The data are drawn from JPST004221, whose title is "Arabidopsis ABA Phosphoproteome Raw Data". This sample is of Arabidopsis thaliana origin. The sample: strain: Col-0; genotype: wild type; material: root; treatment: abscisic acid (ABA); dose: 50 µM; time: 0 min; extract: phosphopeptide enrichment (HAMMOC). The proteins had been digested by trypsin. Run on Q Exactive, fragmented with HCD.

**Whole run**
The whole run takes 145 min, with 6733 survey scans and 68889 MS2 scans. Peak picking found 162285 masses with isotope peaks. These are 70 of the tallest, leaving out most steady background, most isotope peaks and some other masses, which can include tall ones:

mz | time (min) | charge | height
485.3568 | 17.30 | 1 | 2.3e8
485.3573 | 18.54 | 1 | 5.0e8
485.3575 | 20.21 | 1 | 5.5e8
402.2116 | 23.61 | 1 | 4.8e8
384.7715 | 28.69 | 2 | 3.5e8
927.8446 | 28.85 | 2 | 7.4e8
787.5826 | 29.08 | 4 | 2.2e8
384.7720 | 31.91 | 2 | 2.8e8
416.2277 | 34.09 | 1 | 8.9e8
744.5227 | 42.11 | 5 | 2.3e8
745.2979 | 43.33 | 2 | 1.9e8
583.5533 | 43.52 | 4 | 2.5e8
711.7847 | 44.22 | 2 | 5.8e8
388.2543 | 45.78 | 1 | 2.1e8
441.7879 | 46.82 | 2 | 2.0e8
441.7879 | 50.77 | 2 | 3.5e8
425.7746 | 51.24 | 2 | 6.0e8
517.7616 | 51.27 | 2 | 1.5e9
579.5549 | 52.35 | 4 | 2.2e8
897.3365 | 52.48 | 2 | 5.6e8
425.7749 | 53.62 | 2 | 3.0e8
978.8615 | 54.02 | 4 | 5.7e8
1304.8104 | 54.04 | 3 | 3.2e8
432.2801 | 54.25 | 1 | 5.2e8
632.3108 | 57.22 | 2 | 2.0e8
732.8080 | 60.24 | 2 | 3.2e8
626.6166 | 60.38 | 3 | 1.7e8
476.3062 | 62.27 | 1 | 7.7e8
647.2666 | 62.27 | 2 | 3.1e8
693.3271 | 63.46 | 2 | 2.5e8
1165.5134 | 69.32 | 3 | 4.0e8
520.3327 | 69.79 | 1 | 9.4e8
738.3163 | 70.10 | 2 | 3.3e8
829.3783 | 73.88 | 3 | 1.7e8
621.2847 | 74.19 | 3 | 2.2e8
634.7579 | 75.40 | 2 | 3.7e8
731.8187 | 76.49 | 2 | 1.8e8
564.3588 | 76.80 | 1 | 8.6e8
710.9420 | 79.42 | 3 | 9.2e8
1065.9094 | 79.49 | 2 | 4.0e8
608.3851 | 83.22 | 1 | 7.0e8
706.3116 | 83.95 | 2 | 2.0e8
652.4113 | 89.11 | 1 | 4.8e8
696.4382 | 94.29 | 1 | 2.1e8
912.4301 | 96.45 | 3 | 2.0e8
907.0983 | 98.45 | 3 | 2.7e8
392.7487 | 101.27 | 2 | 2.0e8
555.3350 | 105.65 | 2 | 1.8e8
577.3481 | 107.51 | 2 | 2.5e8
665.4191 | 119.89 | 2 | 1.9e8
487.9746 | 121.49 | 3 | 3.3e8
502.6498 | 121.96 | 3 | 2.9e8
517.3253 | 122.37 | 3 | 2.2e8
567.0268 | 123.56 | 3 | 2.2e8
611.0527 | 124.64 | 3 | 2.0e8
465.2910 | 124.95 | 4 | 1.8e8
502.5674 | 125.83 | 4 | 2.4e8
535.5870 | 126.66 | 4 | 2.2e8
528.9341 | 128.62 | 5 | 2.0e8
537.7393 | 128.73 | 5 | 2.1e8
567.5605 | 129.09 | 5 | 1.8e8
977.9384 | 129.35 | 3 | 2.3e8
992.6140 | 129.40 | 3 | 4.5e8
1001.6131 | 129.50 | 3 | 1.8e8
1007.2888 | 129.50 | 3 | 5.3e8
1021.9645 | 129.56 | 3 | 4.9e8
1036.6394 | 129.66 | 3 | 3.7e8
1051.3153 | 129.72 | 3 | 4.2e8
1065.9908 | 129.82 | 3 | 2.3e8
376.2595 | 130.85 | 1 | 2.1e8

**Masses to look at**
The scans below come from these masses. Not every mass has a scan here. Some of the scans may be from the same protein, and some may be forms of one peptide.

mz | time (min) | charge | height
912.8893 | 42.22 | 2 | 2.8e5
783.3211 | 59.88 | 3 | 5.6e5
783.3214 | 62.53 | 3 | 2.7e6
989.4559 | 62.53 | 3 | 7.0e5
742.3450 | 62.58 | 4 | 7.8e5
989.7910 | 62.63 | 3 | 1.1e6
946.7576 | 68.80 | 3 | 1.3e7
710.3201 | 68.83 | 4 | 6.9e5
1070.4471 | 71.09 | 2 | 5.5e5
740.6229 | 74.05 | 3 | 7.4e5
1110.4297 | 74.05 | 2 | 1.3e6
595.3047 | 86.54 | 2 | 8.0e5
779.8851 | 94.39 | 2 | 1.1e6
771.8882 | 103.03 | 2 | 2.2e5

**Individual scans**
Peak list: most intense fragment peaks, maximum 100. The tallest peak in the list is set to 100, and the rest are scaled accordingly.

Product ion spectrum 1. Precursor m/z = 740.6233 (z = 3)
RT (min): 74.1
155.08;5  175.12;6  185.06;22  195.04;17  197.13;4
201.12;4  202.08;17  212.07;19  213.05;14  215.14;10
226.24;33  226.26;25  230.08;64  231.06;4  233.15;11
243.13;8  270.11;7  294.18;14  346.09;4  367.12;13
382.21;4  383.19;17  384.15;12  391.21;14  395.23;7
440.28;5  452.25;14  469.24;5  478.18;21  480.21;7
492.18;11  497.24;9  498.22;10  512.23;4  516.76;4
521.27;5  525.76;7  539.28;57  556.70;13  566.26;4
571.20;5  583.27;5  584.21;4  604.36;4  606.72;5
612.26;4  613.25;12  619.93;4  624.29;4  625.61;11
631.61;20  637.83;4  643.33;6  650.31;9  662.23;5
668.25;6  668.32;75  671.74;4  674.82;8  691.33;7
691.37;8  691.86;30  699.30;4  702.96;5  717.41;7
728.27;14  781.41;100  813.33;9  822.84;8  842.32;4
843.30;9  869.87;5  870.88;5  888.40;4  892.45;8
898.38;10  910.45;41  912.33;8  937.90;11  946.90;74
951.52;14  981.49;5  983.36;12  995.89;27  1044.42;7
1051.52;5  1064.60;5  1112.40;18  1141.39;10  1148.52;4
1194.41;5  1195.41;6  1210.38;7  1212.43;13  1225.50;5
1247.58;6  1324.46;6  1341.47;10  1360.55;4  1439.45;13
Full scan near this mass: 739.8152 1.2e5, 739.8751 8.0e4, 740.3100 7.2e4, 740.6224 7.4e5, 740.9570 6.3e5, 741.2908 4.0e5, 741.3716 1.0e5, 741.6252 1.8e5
First choice: DNPGLDDDDDS[Phospho]AELESGTFK
ID confidence: secure, 99%
Fragment annotation:
m/z 294.18: y2
m/z 395.23: y3
m/z 452.25: y4
m/z 539.28: y5
m/z 668.32: y6
m/z 781.41: y7
m/z 391.21: y7²⁺
m/z 910.45: y8
m/z 981.49: y9
m/z 995.89: y18²⁺
m/z 230.08: b2
m/z 384.15: b4
m/z 497.24: b5
m/z 612.26: b6
m/z 842.32: b8
m/z 1439.45: b13
m/z 521.27: y5-H2O
m/z 650.31: y6-H2O
m/z 382.21: y7-H2O²⁺
m/z 892.45: y8-H2O
m/z 525.76: y10-H3PO4²⁺
m/z 583.27: y11-H3PO4²⁺
m/z 813.33: y15-H3PO4²⁺
m/z 869.87: y16-H3PO4²⁺
m/z 898.38: y17-H3PO4²⁺
m/z 946.90: y18-H3PO4²⁺
m/z 212.07: b2-H2O
m/z 213.05: b2-NH3
m/z 367.12: b4-NH3
m/z 480.21: b5-NH3
m/z 1141.39: b11-H3PO4
m/z 1212.43: b12-H3PO4
m/z 1341.47: b13-H3PO4
m/z 202.08: a2
m/z 469.24: a5
m/z 155.08: PG internal
m/z 215.14: EL-CO internal
m/z 231.06: DD internal
m/z 243.13: EL internal
m/z 346.09: DDD internal
m/z 383.19: PGLD internal
m/z 498.22: PGLDD internal
m/z 613.25: PGLDDD internal

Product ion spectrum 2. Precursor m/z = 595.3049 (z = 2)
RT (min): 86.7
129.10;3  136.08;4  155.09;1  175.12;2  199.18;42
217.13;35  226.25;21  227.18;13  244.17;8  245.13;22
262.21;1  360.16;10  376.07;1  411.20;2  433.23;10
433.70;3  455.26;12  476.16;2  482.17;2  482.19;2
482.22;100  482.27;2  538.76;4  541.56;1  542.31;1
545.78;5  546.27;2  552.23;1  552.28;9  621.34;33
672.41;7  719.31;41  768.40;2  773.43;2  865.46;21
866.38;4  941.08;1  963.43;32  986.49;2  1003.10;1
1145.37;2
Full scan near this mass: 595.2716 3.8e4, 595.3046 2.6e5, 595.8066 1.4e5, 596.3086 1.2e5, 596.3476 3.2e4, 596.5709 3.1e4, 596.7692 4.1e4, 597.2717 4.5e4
First choice: LLPFPS[Phospho]PNPK
ID confidence: secure, 99%
Fragment annotation:
m/z 244.17: y2
m/z 455.26: y4
m/z 719.31: y6
m/z 360.16: y6²⁺
m/z 866.38: y7
m/z 433.70: y7²⁺
m/z 963.43: y8
m/z 482.22: y8²⁺
m/z 538.76: y9²⁺
m/z 227.18: b2
m/z 129.10: y1-H2O
m/z 621.34: y6-H3PO4
m/z 768.40: y7-H3PO4
m/z 865.46: y8-H3PO4
m/z 433.23: y8-H3PO4²⁺
m/z 199.18: a2
m/z 217.13: PF-CO internal
m/z 245.13: PF internal
m/z 476.16: PS[Phospho]PN internal

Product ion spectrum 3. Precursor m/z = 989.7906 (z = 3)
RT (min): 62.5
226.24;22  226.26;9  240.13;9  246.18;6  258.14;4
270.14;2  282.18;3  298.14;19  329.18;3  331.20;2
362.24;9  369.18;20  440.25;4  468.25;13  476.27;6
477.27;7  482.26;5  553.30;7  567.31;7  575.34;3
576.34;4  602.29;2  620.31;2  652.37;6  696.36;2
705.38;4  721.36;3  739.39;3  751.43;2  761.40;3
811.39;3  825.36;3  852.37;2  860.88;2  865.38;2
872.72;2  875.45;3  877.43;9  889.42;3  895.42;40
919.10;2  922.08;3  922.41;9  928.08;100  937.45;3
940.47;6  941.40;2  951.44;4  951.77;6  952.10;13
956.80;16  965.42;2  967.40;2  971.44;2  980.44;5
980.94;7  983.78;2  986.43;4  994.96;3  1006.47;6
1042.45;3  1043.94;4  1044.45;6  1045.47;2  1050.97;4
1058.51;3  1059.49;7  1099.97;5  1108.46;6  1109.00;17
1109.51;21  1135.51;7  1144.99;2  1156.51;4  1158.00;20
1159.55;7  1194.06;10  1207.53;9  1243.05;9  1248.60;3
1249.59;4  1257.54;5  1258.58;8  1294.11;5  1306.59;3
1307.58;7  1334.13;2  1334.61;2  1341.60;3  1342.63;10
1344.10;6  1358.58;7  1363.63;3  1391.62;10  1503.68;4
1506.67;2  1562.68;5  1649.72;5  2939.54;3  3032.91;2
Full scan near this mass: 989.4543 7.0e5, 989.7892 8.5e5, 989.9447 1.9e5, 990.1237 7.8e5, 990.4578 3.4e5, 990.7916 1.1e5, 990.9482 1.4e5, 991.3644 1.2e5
First choice: LAPAEAVVEDNQKAS[Phospho]DIEEGDEVDSKK with an M+1 precursor
ID confidence: secure, 99%
Fragment annotation:
m/z 362.24: y3
m/z 477.27: y4
m/z 576.34: y5
m/z 705.38: y6
m/z 877.43: y8
m/z 1006.47: y9
m/z 1135.51: y10
m/z 1248.60: y11
m/z 1363.63: y12
m/z 865.38: y15²⁺
m/z 986.43: y17²⁺
m/z 1043.94: y18²⁺
m/z 1108.46: y19²⁺
m/z 1158.00: y20²⁺
m/z 1207.53: y21²⁺
m/z 1243.05: y22²⁺
m/z 1307.58: y23²⁺
m/z 1391.62: y25²⁺
m/z 928.08: y25³⁺
m/z 951.77: y26³⁺
m/z 282.18: b3
m/z 482.26: b5
m/z 553.30: b6
m/z 652.37: b7
m/z 751.43: b8
m/z 1045.47: b19²⁺
m/z 1503.68: y14-H3PO4
m/z 937.45: y17-H3PO4²⁺
m/z 994.96: y18-H3PO4²⁺
m/z 1059.49: y19-H3PO4²⁺
m/z 1194.06: y22-H3PO4²⁺
m/z 1258.58: y23-H3PO4²⁺
m/z 1294.11: y24-H3PO4²⁺
m/z 1342.63: y25-H3PO4²⁺
m/z 956.80: precursor-H3PO4³⁺
m/z 983.78: precursor-NH3³⁺
m/z 240.13: APA internal
m/z 298.14: PAE internal
m/z 369.18: APAE internal
m/z 468.25: PAEAV internal
m/z 567.31: PAEAVV internal
m/z 952.10: y26³⁺+i
m/z 1044.45: y18²⁺+i
m/z 1249.59: y11+i

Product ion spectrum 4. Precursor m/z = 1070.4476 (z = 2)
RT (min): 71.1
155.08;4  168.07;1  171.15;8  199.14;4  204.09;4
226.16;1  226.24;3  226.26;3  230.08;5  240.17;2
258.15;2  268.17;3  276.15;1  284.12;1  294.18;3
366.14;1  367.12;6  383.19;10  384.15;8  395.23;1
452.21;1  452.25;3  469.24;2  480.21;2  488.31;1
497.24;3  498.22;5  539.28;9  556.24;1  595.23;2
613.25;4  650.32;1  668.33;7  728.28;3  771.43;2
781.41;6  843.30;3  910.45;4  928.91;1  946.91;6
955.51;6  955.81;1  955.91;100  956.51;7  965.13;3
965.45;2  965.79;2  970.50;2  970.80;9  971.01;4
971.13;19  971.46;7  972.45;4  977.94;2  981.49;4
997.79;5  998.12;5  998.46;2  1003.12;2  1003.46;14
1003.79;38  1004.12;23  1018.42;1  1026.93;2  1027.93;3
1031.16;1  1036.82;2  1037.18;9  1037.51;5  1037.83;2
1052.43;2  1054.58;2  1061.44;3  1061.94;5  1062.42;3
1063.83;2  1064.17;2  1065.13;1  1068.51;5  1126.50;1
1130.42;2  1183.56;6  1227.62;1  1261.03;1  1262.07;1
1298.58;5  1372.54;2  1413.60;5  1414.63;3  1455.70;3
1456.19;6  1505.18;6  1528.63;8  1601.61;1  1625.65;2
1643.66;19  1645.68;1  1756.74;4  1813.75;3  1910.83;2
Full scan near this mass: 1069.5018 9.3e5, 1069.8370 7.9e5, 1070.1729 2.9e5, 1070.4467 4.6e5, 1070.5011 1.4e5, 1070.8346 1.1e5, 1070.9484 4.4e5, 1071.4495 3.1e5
Compared with scan 1, this peptide measures about 79.97 Da lighter. The peaks in common include scan 1's y2, y3, y4, y5, y6, y7, y8 and y9. Moved by the same mass, divided by the ion's charge: that scan's y18²⁺ to 955.91.
First choice: DNPGLDDDDDSAELESGTFK
ID confidence: secure, 99%
Fragment annotation:
m/z 294.18: y2
m/z 395.23: y3
m/z 452.25: y4
m/z 539.28: y5
m/z 668.33: y6
m/z 781.41: y7
m/z 910.45: y8
m/z 981.49: y9
m/z 1183.56: y11
m/z 1298.58: y12
m/z 1413.60: y13
m/z 1528.63: y14
m/z 1643.66: y15
m/z 1756.74: y16
m/z 1813.75: y17
m/z 1910.83: y18
m/z 955.91: y18²⁺
m/z 230.08: b2
m/z 384.15: b4
m/z 497.24: b5
m/z 1601.61: b15
m/z 650.32: y6-H2O
m/z 1625.65: y15-H2O
m/z 946.91: y18-H2O²⁺
m/z 366.14: b4-H2O
m/z 367.12: b4-NH3
m/z 480.21: b5-NH3
m/z 595.23: b6-NH3
m/z 469.24: a5
m/z 1061.44: precursor-H2O²⁺
m/z 1061.94: precursor-NH3²⁺
m/z 155.08: PG internal
m/z 268.17: PGL internal
m/z 383.19: PGLD internal
m/z 498.22: PGLDD internal
m/z 613.25: PGLDDD internal

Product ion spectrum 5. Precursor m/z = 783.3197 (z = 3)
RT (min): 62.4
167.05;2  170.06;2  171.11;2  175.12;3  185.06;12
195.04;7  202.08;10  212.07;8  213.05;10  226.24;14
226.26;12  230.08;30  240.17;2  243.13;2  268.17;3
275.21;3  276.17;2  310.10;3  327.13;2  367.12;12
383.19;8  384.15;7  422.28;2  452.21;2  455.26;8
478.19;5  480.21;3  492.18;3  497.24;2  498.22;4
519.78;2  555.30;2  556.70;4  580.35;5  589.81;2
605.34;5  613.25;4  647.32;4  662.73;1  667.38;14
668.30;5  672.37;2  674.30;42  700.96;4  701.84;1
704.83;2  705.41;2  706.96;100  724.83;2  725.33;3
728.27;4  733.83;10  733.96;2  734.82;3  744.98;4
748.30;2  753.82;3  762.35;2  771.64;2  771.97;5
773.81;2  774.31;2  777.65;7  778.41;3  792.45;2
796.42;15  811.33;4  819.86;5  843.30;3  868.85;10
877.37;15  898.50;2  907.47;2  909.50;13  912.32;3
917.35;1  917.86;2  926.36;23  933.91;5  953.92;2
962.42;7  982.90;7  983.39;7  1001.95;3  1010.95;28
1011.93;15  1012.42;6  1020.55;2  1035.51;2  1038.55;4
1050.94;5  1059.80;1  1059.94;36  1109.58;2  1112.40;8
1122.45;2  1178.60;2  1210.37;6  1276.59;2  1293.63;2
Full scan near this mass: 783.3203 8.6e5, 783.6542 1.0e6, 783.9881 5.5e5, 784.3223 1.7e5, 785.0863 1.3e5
Relative to scan 1, the neutral mass is about 128.09 Da heavier. The peaks in common include scan 1's b2, b4 and b5. Shifted by that mass: scan 1's y2 to 422.28 (y3 here), y4 to 580.35 (y5 here), y5 to 667.38 (y6 here), y6 to 796.42 (y7 here), y7 to 909.50 (y8 here).
First choice: DNPGLDDDDDS[Phospho]AELESGTFKK
ID confidence: secure, 99%
Fragment annotation:
m/z 275.21: y2
m/z 422.28: y3
m/z 580.35: y5
m/z 667.38: y6
m/z 796.42: y7
m/z 909.50: y8
m/z 455.26: y8²⁺
m/z 1038.55: y9
m/z 519.78: y9²⁺
m/z 1109.58: y10
m/z 555.30: y10²⁺
m/z 1276.59: y11
m/z 753.82: y13²⁺
m/z 811.33: y14²⁺
m/z 868.85: y15²⁺
m/z 926.36: y16²⁺
m/z 982.90: y17²⁺
m/z 1059.94: y19²⁺
m/z 706.96: y19³⁺
m/z 744.98: y20³⁺
m/z 230.08: b2
m/z 327.13: b3
m/z 384.15: b4
m/z 497.24: b5
m/z 778.41: y7-H2O
m/z 1178.60: y11-H3PO4
m/z 589.81: y11-H3PO4²⁺
m/z 1293.63: y12-H3PO4
m/z 647.32: y12-H3PO4²⁺
m/z 704.83: y13-H3PO4²⁺
m/z 762.35: y14-H3PO4²⁺
m/z 819.86: y15-H3PO4²⁺
m/z 877.37: y16-H3PO4²⁺
m/z 917.35: y16-H2O²⁺
m/z 933.91: y17-H3PO4²⁺
m/z 962.42: y18-H3PO4²⁺
m/z 1010.95: y19-H3PO4²⁺
m/z 1050.94: y19-H2O²⁺
m/z 212.07: b2-H2O
m/z 213.05: b2-NH3
m/z 310.10: b3-NH3
m/z 367.12: b4-NH3
m/z 480.21: b5-NH3
m/z 202.08: a2
m/z 777.65: precursor-NH3³⁺
m/z 171.11: GL internal
m/z 243.13: EL internal
m/z 268.17: PGL internal
m/z 276.17: FK internal
m/z 383.19: PGLD internal
m/z 498.22: PGLDD internal
m/z 613.25: PGLDDD internal
m/z 917.86: y16-H2O²⁺+i

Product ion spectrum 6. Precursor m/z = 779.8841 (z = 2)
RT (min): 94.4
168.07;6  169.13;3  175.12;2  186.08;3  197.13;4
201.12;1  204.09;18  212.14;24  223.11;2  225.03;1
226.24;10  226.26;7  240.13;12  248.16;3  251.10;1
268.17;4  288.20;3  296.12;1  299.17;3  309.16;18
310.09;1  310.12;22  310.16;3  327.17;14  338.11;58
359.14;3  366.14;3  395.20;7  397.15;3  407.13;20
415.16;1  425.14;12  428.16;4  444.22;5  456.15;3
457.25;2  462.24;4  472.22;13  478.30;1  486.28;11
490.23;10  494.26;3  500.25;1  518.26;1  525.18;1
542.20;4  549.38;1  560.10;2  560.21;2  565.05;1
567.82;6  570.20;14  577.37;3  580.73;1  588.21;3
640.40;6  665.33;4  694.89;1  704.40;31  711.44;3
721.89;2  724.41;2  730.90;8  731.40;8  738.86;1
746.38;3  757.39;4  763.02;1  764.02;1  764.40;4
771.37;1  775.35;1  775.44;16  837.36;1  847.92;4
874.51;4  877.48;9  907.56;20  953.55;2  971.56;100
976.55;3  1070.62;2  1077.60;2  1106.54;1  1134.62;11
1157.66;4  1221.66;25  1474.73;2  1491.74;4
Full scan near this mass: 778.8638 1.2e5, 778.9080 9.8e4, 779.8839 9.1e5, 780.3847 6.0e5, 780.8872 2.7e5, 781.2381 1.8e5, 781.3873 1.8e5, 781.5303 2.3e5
First choice: S[Phospho]GISYPVAPLVM[Oxidation]TK
ID confidence: secure, 99%
Fragment annotation:
m/z 248.16: y2
m/z 395.20: y3
m/z 494.26: y4
m/z 704.40: y6
m/z 775.44: y7
m/z 874.51: y8
m/z 971.56: y9
m/z 486.28: y9²⁺
m/z 1134.62: y10
m/z 567.82: y10²⁺
m/z 1221.66: y11
m/z 225.03: b2
m/z 338.11: b3
m/z 425.14: b4
m/z 588.21: b5
m/z 640.40: y6-CH4SO
m/z 711.44: y7-CH4SO
m/z 907.56: y9-CH4SO
m/z 953.55: y9-H2O
m/z 1070.62: y10-CH4SO
m/z 1157.66: y11-CH4SO
m/z 240.13: b3-H3PO4
m/z 327.17: b4-H3PO4
m/z 407.13: b4-H2O
m/z 490.23: b5-H3PO4
m/z 570.20: b5-H2O
m/z 757.39: b8-H3PO4
m/z 837.36: b8-H2O
m/z 310.12: a3
m/z 397.15: a4
m/z 560.21: a5
m/z 730.90: precursor-H3PO4²⁺
m/z 771.37: precursor-NH3²⁺
m/z 169.13: PV-CO internal
m/z 197.13: PV internal
m/z 201.12: IS internal
m/z 223.11: SY-CO internal
m/z 251.10: SY internal
m/z 268.17: PVA internal
m/z 457.25: PLVM[Oxidation] internal
m/z 478.30: PVAPL internal
m/z 577.37: PVAPLV internal
m/z 731.40: precursor-H3PO4²⁺+i

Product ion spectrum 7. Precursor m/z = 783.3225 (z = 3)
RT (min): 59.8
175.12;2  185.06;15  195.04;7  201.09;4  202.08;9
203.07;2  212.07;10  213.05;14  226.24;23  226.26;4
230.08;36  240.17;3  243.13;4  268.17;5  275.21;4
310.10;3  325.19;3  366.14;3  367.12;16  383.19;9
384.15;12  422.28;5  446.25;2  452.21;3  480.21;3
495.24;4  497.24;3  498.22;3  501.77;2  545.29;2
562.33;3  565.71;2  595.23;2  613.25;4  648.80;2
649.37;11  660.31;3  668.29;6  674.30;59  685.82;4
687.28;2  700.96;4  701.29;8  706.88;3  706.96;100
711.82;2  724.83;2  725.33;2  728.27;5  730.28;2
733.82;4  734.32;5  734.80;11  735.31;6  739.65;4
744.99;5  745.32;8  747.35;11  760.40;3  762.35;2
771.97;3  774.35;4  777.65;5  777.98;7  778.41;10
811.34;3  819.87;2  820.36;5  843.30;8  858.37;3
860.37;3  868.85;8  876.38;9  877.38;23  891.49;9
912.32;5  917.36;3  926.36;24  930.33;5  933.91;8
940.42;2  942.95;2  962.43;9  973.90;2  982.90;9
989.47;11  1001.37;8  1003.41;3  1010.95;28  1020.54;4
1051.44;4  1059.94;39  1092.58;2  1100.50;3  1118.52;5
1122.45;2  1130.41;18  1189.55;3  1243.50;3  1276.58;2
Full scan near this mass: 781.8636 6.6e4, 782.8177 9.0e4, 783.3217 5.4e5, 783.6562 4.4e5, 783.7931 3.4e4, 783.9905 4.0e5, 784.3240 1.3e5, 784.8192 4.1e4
Same precursor as scan 5, but 3 min earlier. A modification may sit on another residue here, which would move the fragments between the two sites. Shared peaks include that scan's y3, y11, y14²⁺, y15²⁺, y16²⁺, y17²⁺, y19²⁺ and y19³⁺.
First choice: DNPGLDDDDDSAELESGT[Phospho]FKK
ID confidence: probable, 85%
Competing matches: DNPGLDDDDDSAELES[Phospho]GTFKK [outside chance, 15%]
Positional isomers that this scan does not fully resolve.
Fragment annotation (best match):
m/z 275.21: y2
m/z 422.28: y3
m/z 660.31: y5
m/z 747.35: y6
m/z 876.38: y7
m/z 989.47: y8
m/z 495.24: y8²⁺
m/z 1118.52: y9
m/z 1189.55: y10
m/z 1276.58: y11
m/z 811.34: y14²⁺
m/z 868.85: y15²⁺
m/z 926.36: y16²⁺
m/z 982.90: y17²⁺
m/z 1059.94: y19²⁺
m/z 706.96: y19³⁺
m/z 230.08: b2
m/z 384.15: b4
m/z 497.24: b5
m/z 562.33: y5-H3PO4
m/z 649.37: y6-H3PO4
m/z 325.19: y6-H3PO4²⁺
m/z 778.41: y7-H3PO4
m/z 858.37: y7-H2O
m/z 891.49: y8-H3PO4
m/z 446.25: y8-H3PO4²⁺
m/z 1020.54: y9-H3PO4
m/z 1100.50: y9-H2O
m/z 745.32: y13-NH3²⁺
m/z 762.35: y14-H3PO4²⁺
m/z 819.87: y15-H3PO4²⁺
m/z 877.38: y16-H3PO4²⁺
m/z 917.36: y16-H2O²⁺
m/z 933.91: y17-H3PO4²⁺
m/z 973.90: y17-H2O²⁺
m/z 962.43: y18-H3PO4²⁺
m/z 1010.95: y19-H3PO4²⁺
m/z 212.07: b2-H2O
m/z 213.05: b2-NH3
m/z 310.10: b3-NH3
m/z 366.14: b4-H2O
m/z 367.12: b4-NH3
m/z 480.21: b5-NH3
m/z 595.23: b6-NH3
m/z 202.08: a2
m/z 185.06: DS-H2O internal
m/z 201.09: AE internal
m/z 203.07: DS internal
m/z 243.13: EL internal
m/z 268.17: PGL internal
m/z 383.19: PGLD internal
m/z 498.22: PGLDD internal
m/z 613.25: PGLDDD internal
m/z 820.36: y15-H3PO4²⁺+i

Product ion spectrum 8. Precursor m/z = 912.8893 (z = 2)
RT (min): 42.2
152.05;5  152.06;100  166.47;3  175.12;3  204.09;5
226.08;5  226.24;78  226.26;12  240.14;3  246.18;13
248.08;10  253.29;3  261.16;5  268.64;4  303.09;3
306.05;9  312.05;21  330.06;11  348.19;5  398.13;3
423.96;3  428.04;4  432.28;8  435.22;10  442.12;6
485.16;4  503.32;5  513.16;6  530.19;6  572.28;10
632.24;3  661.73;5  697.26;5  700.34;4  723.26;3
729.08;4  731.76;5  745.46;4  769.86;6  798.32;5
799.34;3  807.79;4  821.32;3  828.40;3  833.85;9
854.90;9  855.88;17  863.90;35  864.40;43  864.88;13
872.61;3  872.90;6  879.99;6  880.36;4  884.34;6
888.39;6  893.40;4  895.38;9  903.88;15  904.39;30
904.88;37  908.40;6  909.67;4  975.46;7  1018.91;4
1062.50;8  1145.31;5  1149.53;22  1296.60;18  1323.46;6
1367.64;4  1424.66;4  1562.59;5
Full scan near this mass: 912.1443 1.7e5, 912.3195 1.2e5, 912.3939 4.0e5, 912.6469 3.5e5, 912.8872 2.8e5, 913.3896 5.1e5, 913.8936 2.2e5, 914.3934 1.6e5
First choice: NGDNGAFSSFQQHSSNK
ID confidence: probable, 90%
Fragment annotation:
m/z 261.16: y2
m/z 348.19: y3
m/z 435.22: y4
m/z 572.28: y5
m/z 700.34: y6
m/z 828.40: y7
m/z 975.46: y8
m/z 1062.50: y9
m/z 1149.53: y10
m/z 1296.60: y11
m/z 1367.64: y12
m/z 1424.66: y13
m/z 769.86: y14²⁺
m/z 855.88: y16²⁺
m/z 903.88: precursor-H2O²⁺
m/z 904.39: precursor-NH3²⁺
m/z 904.88: precursor-NH3²⁺+i

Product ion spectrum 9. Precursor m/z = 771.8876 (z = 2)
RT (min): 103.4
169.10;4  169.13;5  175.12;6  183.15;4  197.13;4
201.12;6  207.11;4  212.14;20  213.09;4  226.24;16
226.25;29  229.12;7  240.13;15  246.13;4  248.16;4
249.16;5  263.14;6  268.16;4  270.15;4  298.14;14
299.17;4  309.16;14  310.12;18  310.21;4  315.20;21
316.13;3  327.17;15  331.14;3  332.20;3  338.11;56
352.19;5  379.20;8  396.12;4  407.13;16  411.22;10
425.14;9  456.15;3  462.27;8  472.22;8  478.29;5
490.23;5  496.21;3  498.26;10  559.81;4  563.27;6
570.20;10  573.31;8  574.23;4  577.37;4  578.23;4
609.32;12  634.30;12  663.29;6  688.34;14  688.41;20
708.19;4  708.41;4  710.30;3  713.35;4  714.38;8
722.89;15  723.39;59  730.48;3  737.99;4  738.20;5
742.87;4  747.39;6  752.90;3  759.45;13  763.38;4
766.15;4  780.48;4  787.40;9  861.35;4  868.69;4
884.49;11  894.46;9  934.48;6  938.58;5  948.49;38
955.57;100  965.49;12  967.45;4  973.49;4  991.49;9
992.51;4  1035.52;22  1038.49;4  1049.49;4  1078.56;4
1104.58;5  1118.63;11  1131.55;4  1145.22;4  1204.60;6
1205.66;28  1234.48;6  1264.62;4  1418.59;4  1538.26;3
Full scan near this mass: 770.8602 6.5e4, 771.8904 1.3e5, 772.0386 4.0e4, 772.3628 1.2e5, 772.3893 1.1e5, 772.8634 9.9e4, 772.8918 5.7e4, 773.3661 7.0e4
Relative to scan 6, this peptide measures about 15.99 Da lighter. Recurring here: scan 6's b3, b4 and y2. Shifted by that mass, divided by the ion's charge: that scan's y3 to 379.20, y6 to 688.41, y7 to 759.45, y9 to 955.57, y9²⁺ to 478.29.
First choice: S[Phospho]GISYPVAPLVMTK
ID confidence: secure, 99%
Fragment annotation:
m/z 248.16: y2
m/z 379.20: y3
m/z 688.41: y6
m/z 759.45: y7
m/z 955.57: y9
m/z 478.29: y9²⁺
m/z 1118.63: y10
m/z 559.81: y10²⁺
m/z 1205.66: y11
m/z 338.11: b3
m/z 425.14: b4
m/z 240.13: b3-H3PO4
m/z 327.17: b4-H3PO4
m/z 407.13: b4-H2O
m/z 490.23: b5-H3PO4
m/z 570.20: b5-H2O
m/z 310.12: a3
m/z 722.89: precursor-H3PO4²⁺
m/z 763.38: precursor-NH3²⁺
m/z 268.16: PVA internal
m/z 310.21: PLV internal
m/z 577.37: PVAPLV internal

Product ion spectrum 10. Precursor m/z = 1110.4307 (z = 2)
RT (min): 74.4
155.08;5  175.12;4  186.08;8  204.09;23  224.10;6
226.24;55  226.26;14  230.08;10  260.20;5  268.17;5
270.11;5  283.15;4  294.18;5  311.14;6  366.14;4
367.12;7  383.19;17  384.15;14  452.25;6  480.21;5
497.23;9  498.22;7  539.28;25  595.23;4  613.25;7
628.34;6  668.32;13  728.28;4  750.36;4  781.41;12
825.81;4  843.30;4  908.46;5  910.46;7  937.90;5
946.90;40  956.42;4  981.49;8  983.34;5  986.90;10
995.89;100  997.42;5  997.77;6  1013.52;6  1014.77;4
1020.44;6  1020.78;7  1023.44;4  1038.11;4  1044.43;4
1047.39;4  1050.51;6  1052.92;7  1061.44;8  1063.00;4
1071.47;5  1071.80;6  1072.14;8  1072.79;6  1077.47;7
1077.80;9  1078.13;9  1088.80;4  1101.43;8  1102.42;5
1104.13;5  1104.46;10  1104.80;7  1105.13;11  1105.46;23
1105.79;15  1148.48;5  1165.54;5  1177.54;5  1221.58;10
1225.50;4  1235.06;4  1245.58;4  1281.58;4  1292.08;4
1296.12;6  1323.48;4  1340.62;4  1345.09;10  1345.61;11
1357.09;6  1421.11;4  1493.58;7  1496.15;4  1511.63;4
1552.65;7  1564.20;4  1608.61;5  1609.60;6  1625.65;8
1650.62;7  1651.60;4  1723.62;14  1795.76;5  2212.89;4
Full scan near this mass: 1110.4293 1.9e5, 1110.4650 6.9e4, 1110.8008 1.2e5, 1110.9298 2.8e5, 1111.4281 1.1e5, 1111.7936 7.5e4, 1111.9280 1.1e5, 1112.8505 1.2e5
The same neutral mass as scan 1, in a different charge state and at about the same time. Recurring here: scan 1's y2, y4, y5, y6, y7, y8, y9 and y18²⁺.
First choice: DNPGLDDDDDS[Phospho]AELESGTFK
ID confidence: secure, 99%
Fragment annotation:
m/z 294.18: y2
m/z 452.25: y4
m/z 539.28: y5
m/z 668.32: y6
m/z 781.41: y7
m/z 910.46: y8
m/z 981.49: y9
m/z 1148.48: y10
m/z 1493.58: y13
m/z 1608.61: y14
m/z 1723.62: y15
m/z 995.89: y18²⁺
m/z 1052.92: y19²⁺
m/z 230.08: b2
m/z 384.15: b4
m/z 497.23: b5
m/z 1050.51: y10-H3PO4
m/z 1165.54: y11-H3PO4
m/z 1625.65: y15-H3PO4
m/z 1795.76: y17-H3PO4
m/z 946.90: y18-H3PO4²⁺
m/z 986.90: y18-H2O²⁺
m/z 366.14: b4-H2O
m/z 367.12: b4-NH3
m/z 480.21: b5-NH3
m/z 595.23: b6-NH3
m/z 1061.44: precursor-H3PO4²⁺
m/z 1101.43: precursor-H2O²⁺
m/z 155.08: PG internal
m/z 268.17: PGL internal
m/z 383.19: PGLD internal
m/z 498.22: PGLDD internal
m/z 613.25: PGLDDD internal
m/z 1609.60: y14+i

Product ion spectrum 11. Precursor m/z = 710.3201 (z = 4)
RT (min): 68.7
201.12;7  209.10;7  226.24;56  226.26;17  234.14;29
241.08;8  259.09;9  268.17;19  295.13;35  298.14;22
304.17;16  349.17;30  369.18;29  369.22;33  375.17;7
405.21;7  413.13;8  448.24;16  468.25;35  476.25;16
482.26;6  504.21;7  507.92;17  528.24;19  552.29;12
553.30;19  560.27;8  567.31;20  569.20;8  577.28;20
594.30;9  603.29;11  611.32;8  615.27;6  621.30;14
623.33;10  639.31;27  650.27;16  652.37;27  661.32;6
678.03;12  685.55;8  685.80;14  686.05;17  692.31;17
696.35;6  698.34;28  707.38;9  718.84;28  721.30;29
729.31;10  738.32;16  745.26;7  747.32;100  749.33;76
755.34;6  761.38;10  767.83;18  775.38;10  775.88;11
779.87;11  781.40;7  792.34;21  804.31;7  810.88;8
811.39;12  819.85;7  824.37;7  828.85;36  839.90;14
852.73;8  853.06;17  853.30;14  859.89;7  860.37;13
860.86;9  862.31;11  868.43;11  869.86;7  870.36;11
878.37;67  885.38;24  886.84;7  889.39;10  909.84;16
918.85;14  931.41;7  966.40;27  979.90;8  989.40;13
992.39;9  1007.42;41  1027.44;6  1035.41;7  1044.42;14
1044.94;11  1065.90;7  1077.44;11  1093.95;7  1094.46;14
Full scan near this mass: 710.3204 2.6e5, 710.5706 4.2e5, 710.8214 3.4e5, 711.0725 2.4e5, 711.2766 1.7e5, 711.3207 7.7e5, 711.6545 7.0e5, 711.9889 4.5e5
First choice: LAPAEAVVEDNQKAS[Phospho]DIEEGDEVDSK
ID confidence: secure, 99%
Fragment annotation:
m/z 234.14: y2
m/z 349.17: y3
m/z 448.24: y4
m/z 577.28: y5
m/z 692.31: y6
m/z 749.33: y7
m/z 375.17: y7²⁺
m/z 878.37: y8
m/z 1007.42: y9
m/z 504.21: y9²⁺
m/z 979.90: y17²⁺
m/z 1044.42: y18²⁺
m/z 1093.95: y19²⁺
m/z 885.38: y24³⁺
m/z 482.26: b5
m/z 553.30: b6
m/z 652.37: b7
m/z 859.89: b16²⁺
m/z 860.37: y8-H2O
m/z 989.40: y9-H2O
m/z 1035.41: y18-H2O²⁺
m/z 298.14: PAE internal
m/z 369.18: APAE internal
m/z 468.25: PAEAV internal
m/z 567.31: PAEAVV internal
m/z 1094.46: y19²⁺+i

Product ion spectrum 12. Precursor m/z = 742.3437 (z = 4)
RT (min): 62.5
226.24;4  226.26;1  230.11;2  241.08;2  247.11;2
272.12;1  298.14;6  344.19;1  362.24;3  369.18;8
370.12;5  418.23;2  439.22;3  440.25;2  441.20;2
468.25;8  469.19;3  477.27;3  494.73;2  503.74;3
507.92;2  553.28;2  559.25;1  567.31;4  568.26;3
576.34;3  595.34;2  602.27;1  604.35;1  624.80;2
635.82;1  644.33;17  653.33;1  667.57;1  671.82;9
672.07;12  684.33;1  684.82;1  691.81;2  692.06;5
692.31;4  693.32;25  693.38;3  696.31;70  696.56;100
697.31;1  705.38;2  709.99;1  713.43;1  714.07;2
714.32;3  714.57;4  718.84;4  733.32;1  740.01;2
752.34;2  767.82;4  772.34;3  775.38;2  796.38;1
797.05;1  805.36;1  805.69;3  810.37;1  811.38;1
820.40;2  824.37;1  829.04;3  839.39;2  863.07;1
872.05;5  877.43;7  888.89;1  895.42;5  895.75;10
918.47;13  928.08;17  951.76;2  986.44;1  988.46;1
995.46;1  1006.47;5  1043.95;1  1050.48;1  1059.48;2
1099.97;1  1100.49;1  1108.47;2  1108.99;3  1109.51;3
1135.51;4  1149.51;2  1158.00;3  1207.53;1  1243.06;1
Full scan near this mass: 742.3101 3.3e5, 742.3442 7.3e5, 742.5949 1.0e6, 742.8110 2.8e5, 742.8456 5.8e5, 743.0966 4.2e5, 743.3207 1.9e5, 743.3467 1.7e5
Compared with scan 11, this peptide measures about 128.09 Da heavier. Moved by the same mass: scan 11's y2 to 362.24 (y3 here), y3 to 477.27 (y4 here), y4 to 576.34 (y5 here), y5 to 705.38 (y6 here), y6 to 820.40 (y7 here).
First choice: LAPAEAVVEDNQKAS[Phospho]DIEEGDEVDSKK
ID confidence: secure, 99%
Fragment annotation:
m/z 362.24: y3
m/z 477.27: y4
m/z 576.34: y5
m/z 705.38: y6
m/z 820.40: y7
m/z 877.43: y8
m/z 439.22: y8²⁺
m/z 1006.47: y9
m/z 503.74: y9²⁺
m/z 1135.51: y10
m/z 568.26: y10²⁺
m/z 624.80: y11²⁺
m/z 986.44: y17²⁺
m/z 1043.95: y18²⁺
m/z 1108.47: y19²⁺
m/z 1158.00: y20²⁺
m/z 772.34: y20³⁺
m/z 1207.53: y21²⁺
m/z 805.36: y21³⁺
m/z 1243.06: y22²⁺
m/z 829.04: y22³⁺
m/z 872.05: y23³⁺
m/z 928.08: y25³⁺
m/z 696.31: y25⁴⁺
m/z 951.76: y26³⁺
m/z 714.07: y26⁴⁺
m/z 344.19: y6-H2O²⁺
m/z 988.46: y9-H2O
m/z 494.73: y9-H2O²⁺
m/z 559.25: y10-H2O²⁺
m/z 752.34: y14-H3PO4²⁺
m/z 1059.48: y19-H3PO4²⁺
m/z 272.12: AEA internal
m/z 298.14: PAE internal
m/z 369.18: APAE internal
m/z 468.25: PAEAV internal
m/z 567.31: PAEAVV internal
m/z 696.56: y25⁴⁺+i
m/z 714.32: y26⁴⁺+i
m/z 714.57: y26⁴⁺+2i
m/z 805.69: y21³⁺+i

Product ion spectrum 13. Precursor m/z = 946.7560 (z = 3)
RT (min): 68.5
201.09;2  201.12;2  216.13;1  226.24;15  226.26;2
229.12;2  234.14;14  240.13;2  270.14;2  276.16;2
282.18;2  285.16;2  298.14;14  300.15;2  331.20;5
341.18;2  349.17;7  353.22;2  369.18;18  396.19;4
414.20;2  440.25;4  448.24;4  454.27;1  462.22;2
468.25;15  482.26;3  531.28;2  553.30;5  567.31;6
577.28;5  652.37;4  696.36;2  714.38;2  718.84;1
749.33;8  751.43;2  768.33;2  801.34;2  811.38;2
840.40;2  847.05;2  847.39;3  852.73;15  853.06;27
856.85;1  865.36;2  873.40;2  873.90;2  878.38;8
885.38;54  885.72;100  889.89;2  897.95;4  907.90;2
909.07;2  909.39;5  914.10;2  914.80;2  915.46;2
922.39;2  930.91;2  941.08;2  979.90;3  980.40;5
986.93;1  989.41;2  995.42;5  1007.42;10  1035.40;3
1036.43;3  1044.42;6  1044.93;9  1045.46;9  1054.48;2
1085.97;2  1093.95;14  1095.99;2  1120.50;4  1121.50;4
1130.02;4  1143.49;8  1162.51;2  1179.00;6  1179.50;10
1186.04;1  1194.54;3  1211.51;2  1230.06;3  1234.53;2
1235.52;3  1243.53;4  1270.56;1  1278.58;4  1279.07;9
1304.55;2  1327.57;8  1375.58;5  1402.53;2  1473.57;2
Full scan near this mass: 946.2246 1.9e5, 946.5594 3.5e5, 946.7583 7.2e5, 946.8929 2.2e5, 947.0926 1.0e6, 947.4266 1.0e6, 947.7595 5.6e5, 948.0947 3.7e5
The same neutral mass as scan 11, at another charge and at about the same time. Shared peaks include that scan's y5, y7, y8, y9, y17²⁺, y18²⁺, y19²⁺ and y24³⁺.
First choice: LAPAEAVVEDNQKAS[Phospho]DIEEGDEVDSK
ID confidence: secure, 99%
Fragment annotation:
m/z 234.14: y2
m/z 349.17: y3
m/z 448.24: y4
m/z 577.28: y5
m/z 749.33: y7
m/z 878.38: y8
m/z 1007.42: y9
m/z 1120.50: y10
m/z 1235.52: y11
m/z 1402.53: y12
m/z 1473.57: y13
m/z 801.34: y14²⁺
m/z 865.36: y15²⁺
m/z 922.39: y16²⁺
m/z 979.90: y17²⁺
m/z 1044.42: y18²⁺
m/z 1093.95: y19²⁺
m/z 1143.49: y20²⁺
m/z 1179.00: y21²⁺
m/z 1243.53: y22²⁺
m/z 1327.57: y24²⁺
m/z 885.38: y24³⁺
m/z 909.07: y25³⁺
m/z 282.18: b3
m/z 353.22: b4
m/z 482.26: b5
m/z 553.30: b6
m/z 652.37: b7
m/z 751.43: b8
m/z 1045.46: b19²⁺
m/z 216.13: y2-H2O
m/z 989.41: y9-H2O
m/z 1304.55: y12-H3PO4
m/z 1375.58: y13-H3PO4
m/z 856.85: y15-NH3²⁺
m/z 873.40: y16-H3PO4²⁺
m/z 930.91: y17-H3PO4²⁺
m/z 995.42: y18-H3PO4²⁺
m/z 1035.40: y18-H2O²⁺
m/z 1130.02: y21-H3PO4²⁺
m/z 1194.54: y22-H3PO4²⁺
m/z 1234.53: y22-H2O²⁺
m/z 1230.06: y23-H3PO4²⁺
m/z 1278.58: y24-H3PO4²⁺
m/z 454.27: a5
m/z 914.10: precursor-H3PO4³⁺
m/z 941.08: precursor-NH3³⁺
m/z 240.13: APA internal
m/z 298.14: PAE internal
m/z 300.15: EAV internal
m/z 369.18: APAE internal
m/z 468.25: PAEAV internal
m/z 567.31: PAEAVV internal
m/z 873.90: y16-H3PO4²⁺+i
m/z 885.72: y24³⁺+i
m/z 909.39: y25³⁺+i
m/z 980.40: y17²⁺+i
m/z 1044.93: y18²⁺+i
m/z 1121.50: y10+i
m/z 1179.50: y21²⁺+i
m/z 1279.07: y24-H3PO4²⁺+i

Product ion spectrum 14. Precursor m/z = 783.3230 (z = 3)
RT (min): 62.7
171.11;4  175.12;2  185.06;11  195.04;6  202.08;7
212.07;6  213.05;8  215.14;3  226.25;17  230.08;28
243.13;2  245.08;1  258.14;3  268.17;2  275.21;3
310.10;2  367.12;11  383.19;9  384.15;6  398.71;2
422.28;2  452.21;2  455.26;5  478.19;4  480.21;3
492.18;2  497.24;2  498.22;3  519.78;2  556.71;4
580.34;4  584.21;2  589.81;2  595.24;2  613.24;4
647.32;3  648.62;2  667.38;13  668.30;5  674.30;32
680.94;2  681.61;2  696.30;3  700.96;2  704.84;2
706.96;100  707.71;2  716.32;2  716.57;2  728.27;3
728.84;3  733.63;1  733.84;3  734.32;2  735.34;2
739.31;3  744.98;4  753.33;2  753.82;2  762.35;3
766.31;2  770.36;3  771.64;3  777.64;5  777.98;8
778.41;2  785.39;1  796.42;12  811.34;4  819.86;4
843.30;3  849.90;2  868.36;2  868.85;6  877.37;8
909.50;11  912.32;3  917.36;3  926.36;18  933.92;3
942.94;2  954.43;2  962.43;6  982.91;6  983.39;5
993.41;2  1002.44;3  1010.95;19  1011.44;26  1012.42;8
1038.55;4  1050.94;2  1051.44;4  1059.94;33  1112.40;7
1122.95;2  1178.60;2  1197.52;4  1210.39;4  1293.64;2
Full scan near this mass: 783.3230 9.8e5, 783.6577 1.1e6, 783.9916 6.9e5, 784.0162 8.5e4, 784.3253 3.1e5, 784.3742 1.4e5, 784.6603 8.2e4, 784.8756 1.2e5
Same precursor as scan 7, but 3 min later. A modification may sit on another residue here, which would move the fragments between the two sites. Recurring here: that scan's y2, y3, y14²⁺, y15²⁺, y16²⁺, y17²⁺, y19²⁺ and y19³⁺.
First choice: DNPGLDDDDDS[Phospho]AELESGTFKK
ID confidence: secure, 99%
Fragment annotation:
m/z 275.21: y2
m/z 422.28: y3
m/z 580.34: y5
m/z 667.38: y6
m/z 796.42: y7
m/z 398.71: y7²⁺
m/z 909.50: y8
m/z 455.26: y8²⁺
m/z 1038.55: y9
m/z 519.78: y9²⁺
m/z 696.30: y12²⁺
m/z 753.82: y13²⁺
m/z 811.34: y14²⁺
m/z 868.85: y15²⁺
m/z 926.36: y16²⁺
m/z 982.91: y17²⁺
m/z 1059.94: y19²⁺
m/z 706.96: y19³⁺
m/z 744.98: y20³⁺
m/z 230.08: b2
m/z 384.15: b4
m/z 497.24: b5
m/z 778.41: y7-H2O
m/z 1178.60: y11-H3PO4
m/z 589.81: y11-H3PO4²⁺
m/z 1293.64: y12-H3PO4
m/z 647.32: y12-H3PO4²⁺
m/z 704.84: y13-H3PO4²⁺
m/z 762.35: y14-H3PO4²⁺
m/z 819.86: y15-H3PO4²⁺
m/z 877.37: y16-H3PO4²⁺
m/z 917.36: y16-H2O²⁺
m/z 933.92: y17-H3PO4²⁺
m/z 962.43: y18-H3PO4²⁺
m/z 1010.95: y19-H3PO4²⁺
m/z 1050.94: y19-H2O²⁺
m/z 1051.44: y19-NH3²⁺
m/z 212.07: b2-H2O
m/z 213.05: b2-NH3
m/z 310.10: b3-NH3
m/z 367.12: b4-NH3
m/z 480.21: b5-NH3
m/z 595.24: b6-NH3
m/z 202.08: a2
m/z 777.64: precursor-NH3³⁺
m/z 171.11: GL internal
m/z 215.14: EL-CO internal
m/z 243.13: EL internal
m/z 268.17: PGL internal
m/z 383.19: PGLD internal
m/z 498.22: PGLDD internal
m/z 613.24: PGLDDD internal
m/z 777.98: precursor-NH3³⁺+i

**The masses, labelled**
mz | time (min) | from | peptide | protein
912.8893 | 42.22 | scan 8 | NGDNGAFSSFQQHSSNK | NUP50A
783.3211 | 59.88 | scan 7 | DNPGLDDDDDSAELESGT[Phospho]FKK (site uncertain) | NUP50A
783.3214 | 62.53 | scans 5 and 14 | DNPGLDDDDDS[Phospho]AELESGTFKK | NUP50A
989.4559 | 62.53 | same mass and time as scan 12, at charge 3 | LAPAEAVVEDNQKAS[Phospho]DIEEGDEVDSKK | NUP50A
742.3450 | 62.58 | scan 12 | LAPAEAVVEDNQKAS[Phospho]DIEEGDEVDSKK | NUP50A
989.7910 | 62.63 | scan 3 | LAPAEAVVEDNQKAS[Phospho]DIEEGDEVDSKK with an M+1 precursor | NUP50A
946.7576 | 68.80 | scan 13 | LAPAEAVVEDNQKAS[Phospho]DIEEGDEVDSK | NUP50A
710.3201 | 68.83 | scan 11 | LAPAEAVVEDNQKAS[Phospho]DIEEGDEVDSK | NUP50A
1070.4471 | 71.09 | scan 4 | DNPGLDDDDDSAELESGTFK | NUP50A
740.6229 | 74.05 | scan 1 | DNPGLDDDDDS[Phospho]AELESGTFK | NUP50A
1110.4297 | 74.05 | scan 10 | DNPGLDDDDDS[Phospho]AELESGTFK | NUP50A
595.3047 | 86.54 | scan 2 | LLPFPS[Phospho]PNPK | XLG2
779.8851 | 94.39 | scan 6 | S[Phospho]GISYPVAPLVM[Oxidation]TK | XLG2
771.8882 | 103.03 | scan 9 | S[Phospho]GISYPVAPLVMTK | XLG2

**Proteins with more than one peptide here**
- Scans 1, 3, 4, 5, 7, 8, 10, 11, 12, 13 and 14: 5 peptides of Nuclear pore complex protein NUP50A (NUP50A, Q9C829). These scans cover residues 23-43, 100-126 and 211-227 of its 440 residues.
- Scans 2, 6 and 9: 2 peptides of Extra-large guanine nucleotide-binding protein 2 (XLG2, C6KIE6). These scans cover residues 8-17 and 75-88 of its 861 residues.